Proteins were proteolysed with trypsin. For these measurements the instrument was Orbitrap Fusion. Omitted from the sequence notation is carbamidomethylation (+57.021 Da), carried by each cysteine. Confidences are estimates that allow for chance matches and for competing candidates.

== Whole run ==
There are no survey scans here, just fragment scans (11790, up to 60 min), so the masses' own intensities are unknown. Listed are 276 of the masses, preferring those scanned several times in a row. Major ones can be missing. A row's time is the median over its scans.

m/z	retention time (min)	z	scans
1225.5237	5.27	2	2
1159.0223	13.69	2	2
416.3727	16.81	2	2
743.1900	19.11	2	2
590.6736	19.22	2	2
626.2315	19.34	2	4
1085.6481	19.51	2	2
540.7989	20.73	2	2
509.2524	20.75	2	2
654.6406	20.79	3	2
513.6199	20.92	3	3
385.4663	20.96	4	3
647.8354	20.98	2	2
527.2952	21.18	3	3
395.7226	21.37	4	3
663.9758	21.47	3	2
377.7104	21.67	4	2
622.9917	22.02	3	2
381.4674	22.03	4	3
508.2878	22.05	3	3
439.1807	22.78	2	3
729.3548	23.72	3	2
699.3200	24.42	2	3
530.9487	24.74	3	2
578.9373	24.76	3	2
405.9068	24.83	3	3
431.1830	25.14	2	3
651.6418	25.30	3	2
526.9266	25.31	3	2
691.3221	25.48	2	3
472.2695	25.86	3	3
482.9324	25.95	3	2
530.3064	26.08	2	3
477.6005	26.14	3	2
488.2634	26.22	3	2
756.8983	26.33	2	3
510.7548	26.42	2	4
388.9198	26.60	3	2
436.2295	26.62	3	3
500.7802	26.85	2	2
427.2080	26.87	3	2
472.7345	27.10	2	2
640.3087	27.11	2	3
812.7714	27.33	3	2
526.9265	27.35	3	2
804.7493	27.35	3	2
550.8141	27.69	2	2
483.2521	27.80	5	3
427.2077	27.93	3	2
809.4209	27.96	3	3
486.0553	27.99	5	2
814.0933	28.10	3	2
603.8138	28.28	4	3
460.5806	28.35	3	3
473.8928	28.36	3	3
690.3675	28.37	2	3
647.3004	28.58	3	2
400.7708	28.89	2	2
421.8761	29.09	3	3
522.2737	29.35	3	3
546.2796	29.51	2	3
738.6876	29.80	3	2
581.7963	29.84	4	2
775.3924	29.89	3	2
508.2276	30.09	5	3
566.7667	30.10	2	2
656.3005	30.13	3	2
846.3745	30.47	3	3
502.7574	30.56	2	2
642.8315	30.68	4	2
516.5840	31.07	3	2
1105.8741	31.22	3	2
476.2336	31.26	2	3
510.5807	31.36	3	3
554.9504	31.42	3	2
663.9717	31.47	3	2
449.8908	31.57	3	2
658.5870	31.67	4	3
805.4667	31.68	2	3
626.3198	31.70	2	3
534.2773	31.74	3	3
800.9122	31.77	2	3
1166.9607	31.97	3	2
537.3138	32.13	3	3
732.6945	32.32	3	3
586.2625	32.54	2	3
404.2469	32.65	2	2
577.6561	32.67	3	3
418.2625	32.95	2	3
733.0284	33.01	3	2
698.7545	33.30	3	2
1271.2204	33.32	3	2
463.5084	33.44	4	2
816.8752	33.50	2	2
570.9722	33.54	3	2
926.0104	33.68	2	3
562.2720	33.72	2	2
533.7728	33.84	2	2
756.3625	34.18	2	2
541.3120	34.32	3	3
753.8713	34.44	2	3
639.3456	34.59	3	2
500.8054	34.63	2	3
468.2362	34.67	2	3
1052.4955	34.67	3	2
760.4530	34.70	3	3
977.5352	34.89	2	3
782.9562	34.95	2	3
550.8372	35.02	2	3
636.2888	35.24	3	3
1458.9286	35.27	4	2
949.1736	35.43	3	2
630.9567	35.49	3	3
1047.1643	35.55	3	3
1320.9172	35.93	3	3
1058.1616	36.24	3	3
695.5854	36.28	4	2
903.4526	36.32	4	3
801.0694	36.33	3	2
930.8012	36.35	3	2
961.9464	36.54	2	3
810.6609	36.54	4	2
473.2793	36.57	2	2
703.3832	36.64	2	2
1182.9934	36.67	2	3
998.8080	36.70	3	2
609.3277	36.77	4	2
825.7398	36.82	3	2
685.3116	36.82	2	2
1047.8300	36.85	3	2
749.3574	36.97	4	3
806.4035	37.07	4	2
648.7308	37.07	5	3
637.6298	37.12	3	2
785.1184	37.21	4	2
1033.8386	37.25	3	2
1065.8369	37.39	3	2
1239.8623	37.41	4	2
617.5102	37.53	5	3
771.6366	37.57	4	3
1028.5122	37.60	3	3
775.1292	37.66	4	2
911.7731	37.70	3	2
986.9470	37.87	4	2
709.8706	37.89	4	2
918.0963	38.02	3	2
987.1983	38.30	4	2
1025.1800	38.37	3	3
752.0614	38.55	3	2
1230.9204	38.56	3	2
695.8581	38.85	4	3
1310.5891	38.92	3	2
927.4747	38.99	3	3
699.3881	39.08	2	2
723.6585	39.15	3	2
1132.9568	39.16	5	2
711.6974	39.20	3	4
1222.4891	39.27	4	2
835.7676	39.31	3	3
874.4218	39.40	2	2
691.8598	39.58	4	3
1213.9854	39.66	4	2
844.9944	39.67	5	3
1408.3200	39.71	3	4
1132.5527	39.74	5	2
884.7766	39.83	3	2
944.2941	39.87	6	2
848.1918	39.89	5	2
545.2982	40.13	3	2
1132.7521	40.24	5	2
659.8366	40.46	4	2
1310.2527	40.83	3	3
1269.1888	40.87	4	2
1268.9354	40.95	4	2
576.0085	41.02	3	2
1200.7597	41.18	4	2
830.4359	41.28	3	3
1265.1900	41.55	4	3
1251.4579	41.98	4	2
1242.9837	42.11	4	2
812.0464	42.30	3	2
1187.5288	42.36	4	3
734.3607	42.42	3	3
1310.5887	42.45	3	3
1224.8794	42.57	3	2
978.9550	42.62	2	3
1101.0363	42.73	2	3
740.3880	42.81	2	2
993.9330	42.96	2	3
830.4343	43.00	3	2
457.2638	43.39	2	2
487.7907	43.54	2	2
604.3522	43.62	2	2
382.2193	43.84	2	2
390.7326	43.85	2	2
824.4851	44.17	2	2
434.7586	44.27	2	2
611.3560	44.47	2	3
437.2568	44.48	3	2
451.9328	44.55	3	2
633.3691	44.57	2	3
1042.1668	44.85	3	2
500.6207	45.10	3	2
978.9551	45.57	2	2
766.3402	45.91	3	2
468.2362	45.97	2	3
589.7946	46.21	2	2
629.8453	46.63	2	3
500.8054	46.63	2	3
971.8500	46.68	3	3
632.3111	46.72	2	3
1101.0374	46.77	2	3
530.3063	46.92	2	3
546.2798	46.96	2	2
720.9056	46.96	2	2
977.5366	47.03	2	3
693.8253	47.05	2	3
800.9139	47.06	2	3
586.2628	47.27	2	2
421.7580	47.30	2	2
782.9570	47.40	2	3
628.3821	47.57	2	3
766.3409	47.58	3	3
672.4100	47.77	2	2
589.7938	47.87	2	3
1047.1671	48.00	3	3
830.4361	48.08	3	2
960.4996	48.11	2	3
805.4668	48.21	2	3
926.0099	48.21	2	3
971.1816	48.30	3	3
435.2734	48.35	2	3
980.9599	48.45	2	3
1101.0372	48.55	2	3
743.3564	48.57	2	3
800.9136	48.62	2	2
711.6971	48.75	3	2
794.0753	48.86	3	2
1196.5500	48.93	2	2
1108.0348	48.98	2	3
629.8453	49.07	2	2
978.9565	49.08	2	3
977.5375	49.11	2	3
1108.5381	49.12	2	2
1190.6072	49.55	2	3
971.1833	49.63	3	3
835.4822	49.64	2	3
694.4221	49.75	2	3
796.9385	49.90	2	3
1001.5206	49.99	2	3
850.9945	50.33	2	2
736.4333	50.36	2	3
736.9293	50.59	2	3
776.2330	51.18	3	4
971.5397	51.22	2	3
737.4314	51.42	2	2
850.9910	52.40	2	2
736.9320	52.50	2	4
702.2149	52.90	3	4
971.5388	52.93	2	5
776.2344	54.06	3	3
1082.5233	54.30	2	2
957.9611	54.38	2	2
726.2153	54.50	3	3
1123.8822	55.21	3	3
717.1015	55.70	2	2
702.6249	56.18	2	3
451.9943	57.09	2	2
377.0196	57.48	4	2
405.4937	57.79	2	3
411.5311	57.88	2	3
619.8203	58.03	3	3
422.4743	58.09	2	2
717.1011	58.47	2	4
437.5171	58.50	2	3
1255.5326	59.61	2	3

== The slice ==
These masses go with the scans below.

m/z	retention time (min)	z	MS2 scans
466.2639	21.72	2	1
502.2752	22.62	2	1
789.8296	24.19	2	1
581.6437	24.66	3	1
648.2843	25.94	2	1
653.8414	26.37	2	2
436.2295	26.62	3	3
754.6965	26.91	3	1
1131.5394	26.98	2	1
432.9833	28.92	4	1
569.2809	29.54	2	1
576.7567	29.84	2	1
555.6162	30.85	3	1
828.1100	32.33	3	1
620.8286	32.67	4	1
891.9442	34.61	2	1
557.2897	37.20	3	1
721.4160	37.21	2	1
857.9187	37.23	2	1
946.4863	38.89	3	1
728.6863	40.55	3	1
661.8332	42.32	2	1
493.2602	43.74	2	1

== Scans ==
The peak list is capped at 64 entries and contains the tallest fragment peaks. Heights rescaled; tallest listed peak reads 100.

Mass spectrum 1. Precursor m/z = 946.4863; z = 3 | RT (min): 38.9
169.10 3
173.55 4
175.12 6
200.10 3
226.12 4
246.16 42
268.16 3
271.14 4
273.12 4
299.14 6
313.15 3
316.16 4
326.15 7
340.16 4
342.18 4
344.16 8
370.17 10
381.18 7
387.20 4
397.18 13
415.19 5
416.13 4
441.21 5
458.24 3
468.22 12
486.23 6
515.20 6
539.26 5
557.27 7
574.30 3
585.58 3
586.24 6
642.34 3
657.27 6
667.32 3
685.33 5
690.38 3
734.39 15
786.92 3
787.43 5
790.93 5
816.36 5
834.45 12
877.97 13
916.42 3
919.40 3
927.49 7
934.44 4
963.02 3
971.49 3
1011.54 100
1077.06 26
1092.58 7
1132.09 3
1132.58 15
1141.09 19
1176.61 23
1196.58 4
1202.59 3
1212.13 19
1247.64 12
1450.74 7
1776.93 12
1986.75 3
Peptide call: AGSGAAAAQMPAVSSLPSPGIFGPRPTDAR (98%)
Ions assigned:
ion	m/z
internal PA	169.10
y1	175.12
internal AQ	200.10
y2	246.16
internal PAV	268.16
y5-H2O++	271.14
b4	273.12
a5	316.16
b5-H2O	326.15
internal AAAQ	342.18
b5	344.16
a6	387.20
b6-H2O	397.18
b6	415.19
a7	458.24
b7-H2O	468.22
b7	486.23
b8-H2O	539.26
b8	557.27
y12++	642.34
b9-H2O	667.32
b9	685.33
y14++	734.39
y15++	790.93
b10	816.36
y16++	834.45
y17++	877.97
y18++	927.49
y19++	963.02
y20++	1011.54
y21++	1077.06
y22-H2O++	1132.09
y22-NH3++	1132.58
y22++	1141.09
y23++	1176.61
y24++	1212.13
y25++	1247.64
y14-NH3	1450.74

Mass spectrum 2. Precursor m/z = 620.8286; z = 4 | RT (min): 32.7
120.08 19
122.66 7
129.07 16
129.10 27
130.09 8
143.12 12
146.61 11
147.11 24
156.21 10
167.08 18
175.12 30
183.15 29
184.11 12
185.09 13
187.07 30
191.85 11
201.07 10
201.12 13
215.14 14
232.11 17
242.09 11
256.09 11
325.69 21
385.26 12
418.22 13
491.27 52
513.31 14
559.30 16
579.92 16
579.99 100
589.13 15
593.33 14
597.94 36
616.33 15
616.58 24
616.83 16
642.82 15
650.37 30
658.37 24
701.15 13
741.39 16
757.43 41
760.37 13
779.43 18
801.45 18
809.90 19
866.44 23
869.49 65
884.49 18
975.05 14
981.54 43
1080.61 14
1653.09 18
Peptide call: QMGESPLPGGPHLVVPPHHQPLR (90%)
Ions assigned:
ion	m/z
internal SP-H2O	167.08
y1	175.12
internal SP	185.09
internal GE	187.07
a2	232.11
b2-H2O	242.09
y5++	325.69
y3	385.26
y8++	491.27
y4	513.31
internal PGGPHL	559.30
y16+++	579.99
prec-H2O++++	616.33
prec-NH3++++	616.58
prec-NH3++++ iso1	616.83
y5	650.37
b15-H2O++	741.39
y16++	869.49
y7	884.49
y8	981.54
y9	1080.61

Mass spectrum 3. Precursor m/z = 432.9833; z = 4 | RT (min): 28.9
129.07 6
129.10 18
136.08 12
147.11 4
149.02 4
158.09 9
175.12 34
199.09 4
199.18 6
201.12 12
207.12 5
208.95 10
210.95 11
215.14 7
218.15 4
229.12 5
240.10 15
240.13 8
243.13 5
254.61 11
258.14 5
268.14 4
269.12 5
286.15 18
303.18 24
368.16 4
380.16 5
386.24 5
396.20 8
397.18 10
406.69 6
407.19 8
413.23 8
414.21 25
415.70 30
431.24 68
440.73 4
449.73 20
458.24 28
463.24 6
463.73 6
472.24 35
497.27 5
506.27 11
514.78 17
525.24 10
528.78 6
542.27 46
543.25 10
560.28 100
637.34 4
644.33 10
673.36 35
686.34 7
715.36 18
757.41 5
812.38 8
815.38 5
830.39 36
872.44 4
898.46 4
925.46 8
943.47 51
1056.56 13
Peptide call: KEKEEADLLLEQQR (99%)
Ions assigned:
ion	m/z
y1-NH3	158.09
y1	175.12
internal DL-CO	201.12
internal LE-CO	215.14
internal DL	229.12
b2-H2O	240.13
internal LE	243.13
b2	258.14
y2-NH3	286.15
y2	303.18
b3	386.24
b7-H2O++	406.69
b7-NH3++	407.19
y3-H2O	413.23
y3-NH3	414.21
b7++	415.70
y3	431.24
b8-H2O++	463.24
b8-NH3++	463.73
b8++	472.24
b4-H2O	497.27
b9++	528.78
y4-H2O	542.27
y4-NH3	543.25
y4	560.28
b5	644.33
y5	673.36
b6	715.36
b7-H2O	812.38
b7	830.39
b8-H2O	925.46
b8	943.47
b9	1056.56

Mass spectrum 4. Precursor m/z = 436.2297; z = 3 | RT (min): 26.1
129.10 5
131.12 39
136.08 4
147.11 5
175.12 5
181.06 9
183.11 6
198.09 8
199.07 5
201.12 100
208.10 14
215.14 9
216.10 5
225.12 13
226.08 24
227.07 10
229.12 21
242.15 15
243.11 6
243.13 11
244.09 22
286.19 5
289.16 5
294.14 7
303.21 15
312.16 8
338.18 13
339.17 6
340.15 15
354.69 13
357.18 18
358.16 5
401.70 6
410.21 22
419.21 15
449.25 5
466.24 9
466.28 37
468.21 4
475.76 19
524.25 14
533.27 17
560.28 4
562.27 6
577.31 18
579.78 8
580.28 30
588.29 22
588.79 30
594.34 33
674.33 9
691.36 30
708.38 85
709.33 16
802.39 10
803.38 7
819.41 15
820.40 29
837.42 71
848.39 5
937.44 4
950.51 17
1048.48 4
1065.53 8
Peptide call: LQDLENQYRK (99%)
Ions assigned:
ion	m/z
y1-H2O	129.10
immonium Y	136.08
y1	147.11
internal DL-CO	201.12
internal LE-CO	215.14
internal QD-CO	216.10
b2-NH3	225.12
internal DL	229.12
b2	242.15
internal NQ	243.11
internal LE	243.13
internal QD	244.09
y2-NH3	286.19
y4-NH3++	289.16
y2	303.21
b3-H2O	339.17
b3-NH3	340.15
y5++	354.69
b3	357.18
internal DLE	358.16
y6-H2O++	410.21
y6++	419.21
y3-NH3	449.25
y3	466.28
y7++	475.76
y8++	533.27
internal NQYR	562.27
y4-NH3	577.31
y9-H2O++	588.29
y9-NH3++	588.79
y4	594.34
y5-NH3	691.36
y5	708.38
y6-H2O	819.41
y6-NH3	820.40
y6	837.42
y7	950.51
y8	1065.53

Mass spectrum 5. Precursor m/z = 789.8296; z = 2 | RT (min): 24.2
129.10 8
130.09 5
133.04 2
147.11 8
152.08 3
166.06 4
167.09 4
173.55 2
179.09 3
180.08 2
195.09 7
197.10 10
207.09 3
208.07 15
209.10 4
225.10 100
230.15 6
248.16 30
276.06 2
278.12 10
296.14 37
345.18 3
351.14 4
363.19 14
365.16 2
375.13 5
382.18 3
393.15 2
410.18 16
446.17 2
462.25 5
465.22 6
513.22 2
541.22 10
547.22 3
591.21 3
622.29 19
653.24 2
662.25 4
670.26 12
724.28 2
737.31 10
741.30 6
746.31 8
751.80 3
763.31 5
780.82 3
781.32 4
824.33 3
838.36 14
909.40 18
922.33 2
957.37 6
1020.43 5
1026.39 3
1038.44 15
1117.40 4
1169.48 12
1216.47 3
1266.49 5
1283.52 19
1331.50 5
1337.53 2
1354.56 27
Peptide call: SHANMEATDCVDTK (99%)
Ions assigned:
ion	m/z
y1-H2O	129.10
y1-NH3	130.09
immonium C(cam)	133.04
y1	147.11
a2	197.10
b2-H2O	207.09
internal HA	209.10
b2	225.10
y2-H2O	230.15
y2	248.16
internal DC	276.06
b3-H2O	278.12
b3	296.14
y3-H2O	345.18
y3	363.19
internal NME	375.13
a4	382.18
b4-NH3	393.15
b4	410.18
internal ANME	446.17
y4	462.25
a5	513.22
b5	541.22
y5	622.29
b6-NH3	653.24
b6	670.26
b7-NH3	724.28
y6	737.31
b7	741.30
y13++	746.31
prec-H2O++	780.82
prec-NH3++	781.32
b8-H2O	824.33
y7	838.36
y8	909.40
b9	957.37
y9-H2O	1020.43
y9	1038.44
b10	1117.40
y10	1169.48
b11	1216.47
y11-NH3	1266.49
y11	1283.52
b12	1331.50
y12-NH3	1337.53
y12	1354.56

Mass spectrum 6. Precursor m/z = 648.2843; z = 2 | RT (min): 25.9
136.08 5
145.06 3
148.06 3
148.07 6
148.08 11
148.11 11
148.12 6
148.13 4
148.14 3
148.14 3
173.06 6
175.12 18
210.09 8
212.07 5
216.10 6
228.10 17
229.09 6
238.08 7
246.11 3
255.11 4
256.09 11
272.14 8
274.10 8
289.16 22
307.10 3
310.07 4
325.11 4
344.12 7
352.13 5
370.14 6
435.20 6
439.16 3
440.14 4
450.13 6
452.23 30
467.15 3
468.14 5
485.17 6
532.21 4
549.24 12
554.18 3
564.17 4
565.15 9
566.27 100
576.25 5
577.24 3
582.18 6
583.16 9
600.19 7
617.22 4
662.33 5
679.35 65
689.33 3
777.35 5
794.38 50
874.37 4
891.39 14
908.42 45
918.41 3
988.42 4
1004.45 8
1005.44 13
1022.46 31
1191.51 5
Peptide call: DGTNNDINYNR (99%)
Ions assigned:
ion	m/z
immonium Y	136.08
a2	145.06
b2	173.06
y1	175.12
internal TN	216.10
internal NN	229.09
a3	246.11
b3-H2O	256.09
y2-NH3	272.14
b3	274.10
y2	289.16
internal NND	344.12
b4-H2O	370.14
y3-NH3	435.20
y3	452.23
b5-NH3	485.17
y4-NH3	549.24
y4	566.27
b6-NH3	600.19
b6	617.22
y5-NH3	662.33
y5	679.35
y6-NH3	777.35
y6	794.38
y7-NH3	891.39
y7	908.42
y8-H2O	1004.45
y8-NH3	1005.44
y8	1022.46

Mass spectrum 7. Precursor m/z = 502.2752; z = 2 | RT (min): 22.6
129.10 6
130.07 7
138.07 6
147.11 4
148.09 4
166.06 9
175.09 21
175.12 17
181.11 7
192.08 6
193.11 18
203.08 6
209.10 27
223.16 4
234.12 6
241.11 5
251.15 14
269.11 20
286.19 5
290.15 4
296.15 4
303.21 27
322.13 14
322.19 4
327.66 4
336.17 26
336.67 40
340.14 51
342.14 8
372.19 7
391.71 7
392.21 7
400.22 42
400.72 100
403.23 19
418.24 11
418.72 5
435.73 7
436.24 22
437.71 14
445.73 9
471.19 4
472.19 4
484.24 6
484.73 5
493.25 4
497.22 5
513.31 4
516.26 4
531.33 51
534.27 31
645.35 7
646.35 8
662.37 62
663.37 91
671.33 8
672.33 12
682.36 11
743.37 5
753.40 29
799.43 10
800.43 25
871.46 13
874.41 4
Peptide call: LHAAGEIHR (90%)
Ions assigned:
ion	m/z
y1	175.12
a2	223.16
b2	251.15
b6++	290.15
b3	322.19
y8++	445.73
y6	682.36
y7	753.40
Probably co-isolated: MAHMIDRK, 2+, precursor 501.25. Ions: y1 147.11, b2 203.08, y2 303.21, b3 340.14, y3 418.24, b4 471.19, y4 531.33, y5 662.37, y6 799.43

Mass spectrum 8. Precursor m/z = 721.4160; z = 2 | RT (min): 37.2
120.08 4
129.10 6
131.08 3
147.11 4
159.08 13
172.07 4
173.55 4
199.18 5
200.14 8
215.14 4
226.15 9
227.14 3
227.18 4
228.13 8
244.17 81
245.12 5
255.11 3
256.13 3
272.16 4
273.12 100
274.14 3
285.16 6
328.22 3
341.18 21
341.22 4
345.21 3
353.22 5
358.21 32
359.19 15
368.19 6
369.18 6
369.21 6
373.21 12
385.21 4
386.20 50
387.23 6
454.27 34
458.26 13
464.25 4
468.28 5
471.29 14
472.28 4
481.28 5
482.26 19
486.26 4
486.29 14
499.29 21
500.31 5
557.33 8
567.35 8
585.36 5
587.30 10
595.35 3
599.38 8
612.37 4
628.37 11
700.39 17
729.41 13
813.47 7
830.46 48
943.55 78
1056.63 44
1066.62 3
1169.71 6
Peptide call: TGNLIITTAVVDPK (99%)
Ions assigned:
ion	m/z
y1-H2O	129.10
a2	131.08
y1	147.11
b2	159.08
internal GN	172.07
internal LI-CO	199.18
internal NL-CO	200.14
internal IT	215.14
y2-H2O	226.15
y2-NH3	227.14
internal LI	227.18
internal NL	228.13
y2	244.17
a3	245.12
b3-H2O	255.11
internal TTA-H2O	256.13
internal TAV	272.16
b3	273.12
internal TTA	274.14
internal GNL	285.16
internal IIT	328.22
y3-H2O	341.18
internal NLI	341.22
a4	358.21
y3	359.19
b4-H2O	368.19
b4-NH3	369.18
internal TTAV	373.21
internal AVVD	385.21
b4	386.20
y4	458.26
a5	471.29
y9++	472.28
b5-H2O	481.28
b5-NH3	482.26
b5	499.29
y5	557.33
y11++	585.36
b6-NH3	595.35
b6	612.37
y6	628.37
y7	729.41
y8	830.46
y9	943.55
y10	1056.63
b11-NH3	1066.62
y11	1169.71

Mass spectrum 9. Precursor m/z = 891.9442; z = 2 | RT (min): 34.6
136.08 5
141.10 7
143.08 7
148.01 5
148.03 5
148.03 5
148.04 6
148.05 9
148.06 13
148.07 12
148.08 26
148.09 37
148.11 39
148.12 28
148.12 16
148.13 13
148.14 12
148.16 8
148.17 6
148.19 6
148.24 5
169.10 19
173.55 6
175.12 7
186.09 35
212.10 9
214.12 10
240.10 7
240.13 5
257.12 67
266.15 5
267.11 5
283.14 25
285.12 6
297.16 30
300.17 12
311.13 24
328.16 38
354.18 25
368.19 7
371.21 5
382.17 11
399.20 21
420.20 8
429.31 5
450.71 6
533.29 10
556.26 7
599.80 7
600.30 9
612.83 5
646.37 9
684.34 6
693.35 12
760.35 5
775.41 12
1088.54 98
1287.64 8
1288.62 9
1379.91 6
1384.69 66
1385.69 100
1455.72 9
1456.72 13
Peptide call: ANAAAPAQPSEELINMR (99%)
Ions assigned:
ion	m/z
internal AP-CO	141.10
internal AA	143.08
internal AP	169.10
y1	175.12
b2	186.09
internal AAA	214.12
b3-NH3	240.10
internal AAP	240.13
b3	257.12
internal PAQ	297.16
a4	300.17
b4-NH3	311.13
b4	328.16
internal APAQ	368.19
a5	371.21
b5-NH3	382.17
b5	399.20
y3	420.20
y4	533.29
internal PSEEL	556.26
y10-H2O++	599.80
y10-H2O++ iso1	600.30
y5	646.37
y12-NH3++	684.34
y6	775.41
y9	1088.54
y11	1287.64
y12	1384.69
y12 iso1	1385.69
y13	1455.72
y13 iso1	1456.72

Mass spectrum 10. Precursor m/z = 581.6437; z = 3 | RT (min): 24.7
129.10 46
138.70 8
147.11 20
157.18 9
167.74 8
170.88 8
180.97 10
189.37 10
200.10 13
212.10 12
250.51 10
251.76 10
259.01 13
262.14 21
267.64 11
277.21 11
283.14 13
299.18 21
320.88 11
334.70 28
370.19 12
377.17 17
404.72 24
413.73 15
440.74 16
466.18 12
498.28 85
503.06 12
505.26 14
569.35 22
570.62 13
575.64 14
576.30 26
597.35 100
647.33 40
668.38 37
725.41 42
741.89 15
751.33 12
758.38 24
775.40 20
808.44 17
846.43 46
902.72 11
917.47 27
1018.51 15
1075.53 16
Peptide call: RAAGAAVAGTAAQAAKDDK (99%)
Ions assigned:
ion	m/z
y1-H2O	129.10
y1	147.11
internal AQ	200.10
y2	262.14
b3	299.18
b8++	334.70
y3	377.17
b10-H2O++	404.72
b10++	413.73
b6	498.28
y4	505.26
a7	569.35
prec-H2O+++	575.64
y5	576.30
b7	597.35
y6	647.33
b8	668.38
b9	725.41
y7-NH3	758.38
y7	775.40
b10-H2O	808.44
y8	846.43
y9	917.47
y10	1018.51
y11	1075.53

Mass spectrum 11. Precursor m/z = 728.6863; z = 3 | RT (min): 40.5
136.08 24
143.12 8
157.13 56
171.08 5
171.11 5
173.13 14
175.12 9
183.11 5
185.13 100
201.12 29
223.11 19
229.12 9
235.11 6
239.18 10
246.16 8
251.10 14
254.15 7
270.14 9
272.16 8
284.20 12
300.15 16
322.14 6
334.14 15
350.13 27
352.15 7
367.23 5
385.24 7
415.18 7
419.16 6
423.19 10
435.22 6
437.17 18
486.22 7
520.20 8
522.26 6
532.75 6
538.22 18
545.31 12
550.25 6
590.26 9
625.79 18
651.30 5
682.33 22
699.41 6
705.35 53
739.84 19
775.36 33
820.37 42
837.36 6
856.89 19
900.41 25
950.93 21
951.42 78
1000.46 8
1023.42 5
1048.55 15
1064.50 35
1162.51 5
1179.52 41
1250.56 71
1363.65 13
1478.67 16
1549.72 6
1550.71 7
Peptide call: LAVTSYADIADLMDCGNKAR (99%)
Ions assigned:
ion	m/z
immonium Y	136.08
internal AV-CO	143.12
a2	157.13
internal AV	171.11
internal VT-CO	173.13
y1	175.12
internal VT-H2O	183.11
b2	185.13
internal VT	201.12
internal SY-CO	223.11
internal DI	229.12
internal YA	235.11
y2	246.16
internal SY	251.10
internal AVT-H2O	254.15
internal AVT	272.16
b3	284.20
internal ADI	300.15
internal SYA	322.14
internal TSY-H2O	334.14
internal YAD	350.13
internal TSY	352.15
b4-H2O	367.23
b4	385.24
internal DIAD	415.18
internal TSYA	423.19
internal SYAD	437.17
y9++	532.75
y5	545.31
y10++	590.26
y11++	625.79
y12++	682.33
y6	705.35
y13++	739.84
y14++	775.36
y7	820.37
y15++	856.89
y16++	900.41
y17++	950.93
y8	951.42
y18++	1000.46
y9	1064.50
y10	1179.52
y11	1250.56
y12	1363.65
y13	1478.67
y14	1549.72
y14 iso1	1550.71

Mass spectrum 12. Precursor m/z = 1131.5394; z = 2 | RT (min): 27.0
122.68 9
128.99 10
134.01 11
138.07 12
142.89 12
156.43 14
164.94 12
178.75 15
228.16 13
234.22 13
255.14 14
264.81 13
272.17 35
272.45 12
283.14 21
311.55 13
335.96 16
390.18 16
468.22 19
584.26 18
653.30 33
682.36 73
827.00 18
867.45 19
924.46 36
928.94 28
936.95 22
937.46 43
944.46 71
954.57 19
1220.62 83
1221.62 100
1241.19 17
Peptide call: NFQPGQGQGQPQAGGQPNQAPR (90%)
Ions assigned:
ion	m/z
y2-NH3	255.14
y2	272.17
internal QPG	283.14
b3	390.18
internal QPNQ	468.22
y6	682.36
y8	867.45
y9	924.46
y19++	936.95
y19++ iso1	937.46
y12	1220.62
y12 iso1	1221.62

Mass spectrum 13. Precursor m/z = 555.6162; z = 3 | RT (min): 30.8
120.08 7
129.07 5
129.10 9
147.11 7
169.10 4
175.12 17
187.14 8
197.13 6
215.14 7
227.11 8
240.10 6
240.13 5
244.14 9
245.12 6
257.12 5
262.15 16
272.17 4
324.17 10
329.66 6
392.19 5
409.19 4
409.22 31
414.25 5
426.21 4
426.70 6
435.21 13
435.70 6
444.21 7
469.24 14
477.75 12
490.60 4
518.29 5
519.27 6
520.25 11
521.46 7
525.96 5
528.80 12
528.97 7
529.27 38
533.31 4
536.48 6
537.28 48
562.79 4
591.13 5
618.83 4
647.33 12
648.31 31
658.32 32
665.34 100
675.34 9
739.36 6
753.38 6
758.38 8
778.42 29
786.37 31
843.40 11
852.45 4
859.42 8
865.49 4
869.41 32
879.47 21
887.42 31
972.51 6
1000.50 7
Peptide call: SRLGDEQTLQQFSR (99%)
Ions assigned:
ion	m/z
immonium F	120.08
y1	175.12
internal TL-CO	187.14
internal TL-H2O	197.13
internal TL	215.14
b2-NH3	227.11
b2	244.14
y2-NH3	245.12
internal QQ	257.12
y2	262.15
y5-H2O++	324.17
b6++	329.66
y3-NH3	392.19
y3	409.22
b4	414.25
b8-H2O++	435.21
b8-NH3++	435.70
b8++	444.21
y4-H2O	519.27
y4-NH3	520.25
b5	529.27
y4	537.28
y5-H2O	647.33
y5-NH3	648.31
b6	658.32
y5	665.34
a7	758.38
y6	778.42
b7	786.37
a8	859.42
b8-H2O	869.41
y7	879.47
b8	887.42
a9	972.51
b9	1000.50

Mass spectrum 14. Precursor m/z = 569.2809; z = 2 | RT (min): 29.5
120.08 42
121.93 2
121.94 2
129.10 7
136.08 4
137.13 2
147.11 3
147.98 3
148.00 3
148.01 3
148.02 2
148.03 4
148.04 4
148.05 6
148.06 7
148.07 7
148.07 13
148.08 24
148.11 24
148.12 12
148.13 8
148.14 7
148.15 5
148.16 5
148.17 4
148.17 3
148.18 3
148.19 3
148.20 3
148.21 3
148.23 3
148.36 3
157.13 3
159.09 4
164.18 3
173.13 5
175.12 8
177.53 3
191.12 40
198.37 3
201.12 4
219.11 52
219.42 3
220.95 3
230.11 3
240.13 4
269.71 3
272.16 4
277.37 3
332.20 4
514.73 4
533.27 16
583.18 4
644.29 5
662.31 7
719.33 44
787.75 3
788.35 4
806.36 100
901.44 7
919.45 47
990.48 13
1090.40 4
Peptide call: FALSGETQER (99%)
Ions assigned:
ion	m/z
immonium F	120.08
internal LS-CO	173.13
y1	175.12
a2	191.12
internal LS	201.12
b2	219.11
internal TQ	230.11
internal ALS	272.16
b3	332.20
y4	533.27
y5-H2O	644.29
y5	662.31
y6	719.33
y7-H2O	788.35
y7	806.36
y8-H2O	901.44
y8	919.45
y9	990.48

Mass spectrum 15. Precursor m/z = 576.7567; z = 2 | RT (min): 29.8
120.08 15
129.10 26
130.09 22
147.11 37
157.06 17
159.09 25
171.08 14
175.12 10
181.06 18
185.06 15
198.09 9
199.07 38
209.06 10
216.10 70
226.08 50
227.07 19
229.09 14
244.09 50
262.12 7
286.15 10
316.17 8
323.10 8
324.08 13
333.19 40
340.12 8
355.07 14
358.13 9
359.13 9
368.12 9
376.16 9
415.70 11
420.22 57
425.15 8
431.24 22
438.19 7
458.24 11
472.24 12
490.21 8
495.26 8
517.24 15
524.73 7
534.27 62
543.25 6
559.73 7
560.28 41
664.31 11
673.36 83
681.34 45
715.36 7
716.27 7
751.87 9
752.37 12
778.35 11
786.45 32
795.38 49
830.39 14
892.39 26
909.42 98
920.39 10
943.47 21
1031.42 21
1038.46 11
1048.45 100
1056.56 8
Peptide call: NENNFNSWK (99%)
Ions assigned:
ion	m/z
immonium F	120.08
y1-H2O	129.10
y1-NH3	130.09
y1	147.11
immonium W	159.09
a2	216.10
b2-H2O	226.08
b2-NH3	227.07
internal NN	229.09
b2	244.09
internal NF	262.12
y2-NH3	316.17
y2	333.19
b3-H2O	340.12
b3	358.13
internal NNF	376.16
y3	420.22
internal NNFN	490.21
y4-NH3	517.24
y4	534.27
y5-NH3	664.31
y5	681.34
b6-NH3	716.27
y6-NH3	778.35
y6	795.38
y7-NH3	892.39
y7	909.42
y8	1038.46
Probably co-isolated: KEKEEADLLLEQQR, 3+, precursor 576.98. Ions: y1 175.12, y3 431.24, y4 560.28, y5 673.36, b6 715.36, y6 786.45, b7 830.39, b8 943.47, b9 1056.56

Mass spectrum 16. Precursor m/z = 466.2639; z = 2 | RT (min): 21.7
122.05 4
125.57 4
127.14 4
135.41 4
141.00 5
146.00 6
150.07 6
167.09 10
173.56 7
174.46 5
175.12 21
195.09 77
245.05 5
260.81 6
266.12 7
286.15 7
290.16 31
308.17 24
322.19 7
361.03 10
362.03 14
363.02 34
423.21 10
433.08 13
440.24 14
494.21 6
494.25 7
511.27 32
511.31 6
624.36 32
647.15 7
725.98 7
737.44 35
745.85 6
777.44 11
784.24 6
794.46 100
Peptide call: HGLIAHQR (99%)
Ions assigned:
ion	m/z
a2	167.09
y1	175.12
b2	195.09
internal HQ	266.12
y2-NH3	286.15
b3-H2O	290.16
b3	308.17
internal IAH	322.19
y3-NH3	423.21
y3	440.24
y4-NH3	494.25
y4	511.27
y5	624.36
y6	737.44
y7-NH3	777.44
y7	794.46

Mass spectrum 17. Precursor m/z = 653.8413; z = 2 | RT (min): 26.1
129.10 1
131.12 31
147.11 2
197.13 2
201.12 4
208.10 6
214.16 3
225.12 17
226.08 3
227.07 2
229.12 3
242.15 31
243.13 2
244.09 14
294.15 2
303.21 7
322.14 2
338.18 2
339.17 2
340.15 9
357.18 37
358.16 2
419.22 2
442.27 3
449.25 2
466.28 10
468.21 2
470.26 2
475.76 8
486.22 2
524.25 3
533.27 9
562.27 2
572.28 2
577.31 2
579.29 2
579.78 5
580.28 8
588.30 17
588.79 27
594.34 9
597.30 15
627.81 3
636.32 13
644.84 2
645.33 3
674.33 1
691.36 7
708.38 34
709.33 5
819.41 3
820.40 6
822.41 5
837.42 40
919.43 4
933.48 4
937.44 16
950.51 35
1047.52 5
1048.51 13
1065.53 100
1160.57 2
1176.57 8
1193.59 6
Same neutral mass as scan 4, at another charge and at about the same time. The peaks in common include that scan's y4, y5, y6, y6++, y7, y7++, y8 and y8++.
Peptide call: LQDLENQYRK (99%)
Ions assigned:
ion	m/z
y1-H2O	129.10
y1	147.11
internal DL-CO	201.12
a2	214.16
b2-NH3	225.12
internal DL	229.12
b2	242.15
internal LE	243.13
internal QD	244.09
y2	303.21
b3-H2O	339.17
b3-NH3	340.15
b3	357.18
internal DLE	358.16
y6++	419.22
a4	442.27
y3-NH3	449.25
y3	466.28
b4	470.26
y7++	475.76
internal QDLE	486.22
y8++	533.27
internal NQYR	562.27
b9-NH3++	572.28
y4-NH3	577.31
y9-H2O++	588.30
y9-NH3++	588.79
y4	594.34
y9++	597.30
prec-H2O++	644.84
prec-NH3++	645.33
y5-NH3	691.36
y5	708.38
y6-H2O	819.41
y6-NH3	820.40
y6	837.42
y7-NH3	933.48
y7	950.51
y8-H2O	1047.52
y8-NH3	1048.51
y8	1065.53
b9	1160.57
y9-NH3	1176.57
y9	1193.59

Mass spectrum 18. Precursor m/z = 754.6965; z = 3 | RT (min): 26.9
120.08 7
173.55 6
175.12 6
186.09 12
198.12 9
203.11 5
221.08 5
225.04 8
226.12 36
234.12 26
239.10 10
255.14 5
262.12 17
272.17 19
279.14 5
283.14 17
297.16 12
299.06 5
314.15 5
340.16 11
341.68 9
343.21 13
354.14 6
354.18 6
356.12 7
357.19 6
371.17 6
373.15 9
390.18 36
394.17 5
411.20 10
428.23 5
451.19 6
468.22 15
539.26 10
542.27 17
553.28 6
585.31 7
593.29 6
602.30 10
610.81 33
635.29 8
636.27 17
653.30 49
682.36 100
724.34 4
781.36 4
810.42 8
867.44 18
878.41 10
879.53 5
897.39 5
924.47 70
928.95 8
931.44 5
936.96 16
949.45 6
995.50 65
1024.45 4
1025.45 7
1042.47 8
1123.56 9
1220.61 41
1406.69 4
The same neutral mass as scan 12, at another charge and at about the same time. Shared peaks include scan 12's b3, y2, y6, y8, y9, y12 and y19++.
Peptide call: NFQPGQGQGQPQAGGQPNQAPR (99%)
Ions assigned:
ion	m/z
immonium F	120.08
y1	175.12
internal GQ	186.09
internal QP-CO	198.12
internal QP	226.12
a2	234.12
y2-NH3	255.14
b2	262.12
y2	272.17
internal QPG	283.14
internal PQA	297.16
internal QGQ	314.15
internal QPN	340.16
y6++	341.68
y3	343.21
internal QPQ	354.18
internal GQGQ	371.17
b3-NH3	373.15
b3	390.18
internal QPGQ	411.20
internal QPNQ	468.22
internal PQAGGQ	539.26
y5	585.31
y12-NH3++	602.30
y12++	610.81
y6	682.36
y7	810.42
y8	867.44
b9-NH3	897.39
y9	924.47
y19++	936.96
y10	995.50
b10-H2O	1024.45
b10-NH3	1025.45
b10	1042.47
y11	1123.56
y12	1220.61

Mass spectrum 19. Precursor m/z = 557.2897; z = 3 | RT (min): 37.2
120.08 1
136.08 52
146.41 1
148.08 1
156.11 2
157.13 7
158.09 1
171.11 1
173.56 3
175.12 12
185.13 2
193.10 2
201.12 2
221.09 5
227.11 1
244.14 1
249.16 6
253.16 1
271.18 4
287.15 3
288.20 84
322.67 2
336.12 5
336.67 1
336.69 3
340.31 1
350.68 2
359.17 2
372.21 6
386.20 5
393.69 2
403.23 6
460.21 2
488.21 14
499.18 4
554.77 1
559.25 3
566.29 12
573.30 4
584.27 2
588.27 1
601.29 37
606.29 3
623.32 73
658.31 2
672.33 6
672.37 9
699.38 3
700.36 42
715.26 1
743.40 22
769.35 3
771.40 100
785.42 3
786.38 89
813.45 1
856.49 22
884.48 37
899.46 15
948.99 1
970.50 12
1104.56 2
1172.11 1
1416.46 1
Peptide call: SRDELVAIYGYDIR (99%)
Ions assigned:
ion	m/z
immonium Y	136.08
internal AI-CO	157.13
y1-NH3	158.09
internal VA	171.11
y1	175.12
internal AI	185.13
internal YG-CO	193.10
internal YG	221.09
b2-NH3	227.11
b2	244.14
y2-NH3	271.18
y2	288.20
internal GYD	336.12
b6++	350.68
b3	359.17
b7++	386.20
y6++	393.69
y3	403.23
a4	460.21
b4	488.21
internal YGYD	499.18
y4	566.29
a5	573.30
b5-NH3	584.27
b5	601.29
y5-NH3	606.29
y5	623.32
a6	672.37
b6	700.36
a7	743.40
y6-NH3	769.35
b7	771.40
y6	786.38
a8	856.49
b8	884.48
y7	899.46
y8	970.50
b10	1104.56

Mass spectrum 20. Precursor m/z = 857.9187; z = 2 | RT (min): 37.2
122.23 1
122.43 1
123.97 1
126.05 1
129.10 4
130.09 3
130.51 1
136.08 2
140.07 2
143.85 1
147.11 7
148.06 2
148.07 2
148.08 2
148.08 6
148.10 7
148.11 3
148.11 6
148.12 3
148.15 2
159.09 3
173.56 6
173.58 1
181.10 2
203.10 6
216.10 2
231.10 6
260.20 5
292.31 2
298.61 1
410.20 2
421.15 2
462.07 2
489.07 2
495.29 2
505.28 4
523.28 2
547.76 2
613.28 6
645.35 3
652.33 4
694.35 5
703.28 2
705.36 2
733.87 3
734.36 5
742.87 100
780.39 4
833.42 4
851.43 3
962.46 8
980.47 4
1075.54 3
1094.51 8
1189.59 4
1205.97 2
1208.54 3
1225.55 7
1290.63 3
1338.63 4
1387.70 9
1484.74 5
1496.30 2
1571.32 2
Peptide call: TEPPTNLEQAENMIK (99%)
Ions assigned:
ion	m/z
y1-H2O	129.10
y1-NH3	130.09
y1	147.11
a2	203.10
internal TN	216.10
b2	231.10
y2	260.20
internal PPTN	410.20
y4	505.28
internal PPTNL	523.28
internal PPTNLE	652.33
y12++	694.35
y6	705.36
y13-H2O++	733.87
y13-NH3++	734.36
y13++	742.87
y7	833.42
y8	962.46
y9	1075.54
y10	1189.59
y11	1290.63
y12	1387.70
y13	1484.74

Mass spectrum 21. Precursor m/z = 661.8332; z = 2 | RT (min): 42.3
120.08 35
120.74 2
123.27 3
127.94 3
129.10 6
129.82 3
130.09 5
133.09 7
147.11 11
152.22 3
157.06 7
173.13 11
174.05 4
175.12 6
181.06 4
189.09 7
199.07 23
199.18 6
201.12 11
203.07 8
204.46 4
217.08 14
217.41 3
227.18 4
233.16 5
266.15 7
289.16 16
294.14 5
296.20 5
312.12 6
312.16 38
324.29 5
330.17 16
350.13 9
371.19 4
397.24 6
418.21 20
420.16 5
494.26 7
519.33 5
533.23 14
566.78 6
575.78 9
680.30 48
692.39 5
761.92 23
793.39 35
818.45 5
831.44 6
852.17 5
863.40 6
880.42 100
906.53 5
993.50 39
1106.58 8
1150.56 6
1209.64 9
Peptide call: ESLLSLFDENR (99%)
Ions assigned:
ion	m/z
immonium F	120.08
internal SL-CO	173.13
y1	175.12
a2	189.09
b2-H2O	199.07
internal LL-CO	199.18
internal SL	201.12
b2	217.08
internal LL	227.18
y2	289.16
b3-H2O	312.16
b3	330.17
y3	418.21
y4	533.23
y5	680.30
y6	793.39
y7	880.42
y8	993.50
y9	1106.58

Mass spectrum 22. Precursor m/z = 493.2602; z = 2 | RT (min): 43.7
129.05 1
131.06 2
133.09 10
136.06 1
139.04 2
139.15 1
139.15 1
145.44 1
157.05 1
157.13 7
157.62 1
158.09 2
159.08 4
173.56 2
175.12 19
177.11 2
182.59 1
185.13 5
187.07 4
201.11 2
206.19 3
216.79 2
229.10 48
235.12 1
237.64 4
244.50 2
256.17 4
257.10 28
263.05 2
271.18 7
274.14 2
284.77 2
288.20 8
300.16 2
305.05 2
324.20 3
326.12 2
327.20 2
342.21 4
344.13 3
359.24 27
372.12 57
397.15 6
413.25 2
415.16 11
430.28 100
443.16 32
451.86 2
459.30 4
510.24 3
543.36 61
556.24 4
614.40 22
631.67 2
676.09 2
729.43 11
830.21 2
Peptide call: [-17.0265]-QLEMAAALR (95%)
Ions assigned:
ion	m/z
y1-NH3	158.09
y1	175.12
internal AAL	256.17
y2-NH3	271.18
y2	288.20
internal AAAL	327.20
y3-NH3	342.21
y3	359.24
y4-NH3	413.25
y4	430.28
b5	556.24

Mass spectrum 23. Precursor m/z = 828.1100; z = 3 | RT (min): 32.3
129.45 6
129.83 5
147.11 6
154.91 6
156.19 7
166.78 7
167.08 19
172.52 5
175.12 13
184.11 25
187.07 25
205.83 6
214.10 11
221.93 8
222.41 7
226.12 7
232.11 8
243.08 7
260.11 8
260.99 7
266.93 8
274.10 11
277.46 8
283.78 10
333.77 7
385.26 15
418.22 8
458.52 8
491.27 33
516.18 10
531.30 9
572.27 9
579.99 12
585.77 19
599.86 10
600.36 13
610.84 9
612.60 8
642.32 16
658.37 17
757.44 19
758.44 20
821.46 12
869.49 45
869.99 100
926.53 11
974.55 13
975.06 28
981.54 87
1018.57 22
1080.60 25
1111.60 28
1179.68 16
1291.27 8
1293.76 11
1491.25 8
Peptide call: QMGESPLPGGPHLVVPPHHQPLR with an M+2 precursor (90%)
Ions assigned:
ion	m/z
y1	175.12
a2	232.11
b2-NH3	243.08
b2	260.11
internal GES	274.10
y3	385.26
y8++	491.27
b5-NH3	516.18
b12-H2O++	585.77
b13-H2O++	642.32
y16++	869.49
y16++ iso1	869.99
y18++	974.55
y18++ iso1	975.06
y8	981.54
y9	1080.60
y10	1179.68

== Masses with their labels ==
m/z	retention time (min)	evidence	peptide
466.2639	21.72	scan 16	HGLIAHQR
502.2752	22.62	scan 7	LHAAGEIHR
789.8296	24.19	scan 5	SHANMEATDCVDTK
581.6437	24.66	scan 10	RAAGAAVAGTAAQAAKDDK
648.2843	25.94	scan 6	DGTNNDINYNR
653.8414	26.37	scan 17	LQDLENQYRK
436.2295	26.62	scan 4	LQDLENQYRK
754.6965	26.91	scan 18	NFQPGQGQGQPQAGGQPNQAPR
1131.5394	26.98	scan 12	NFQPGQGQGQPQAGGQPNQAPR
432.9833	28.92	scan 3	KEKEEADLLLEQQR
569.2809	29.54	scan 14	FALSGETQER
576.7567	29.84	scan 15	NENNFNSWK
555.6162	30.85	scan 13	SRLGDEQTLQQFSR
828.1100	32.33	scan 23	QMGESPLPGGPHLVVPPHHQPLR with an M+2 precursor
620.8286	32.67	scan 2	QMGESPLPGGPHLVVPPHHQPLR
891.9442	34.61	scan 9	ANAAAPAQPSEELINMR
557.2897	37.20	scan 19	SRDELVAIYGYDIR
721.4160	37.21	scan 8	TGNLIITTAVVDPK
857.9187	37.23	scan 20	TEPPTNLEQAENMIK
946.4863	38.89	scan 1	AGSGAAAAQMPAVSSLPSPGIFGPRPTDAR
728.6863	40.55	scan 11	LAVTSYADIADLMDCGNKAR
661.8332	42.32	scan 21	ESLLSLFDENR
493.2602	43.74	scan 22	[-17.0265]-QLEMAAALR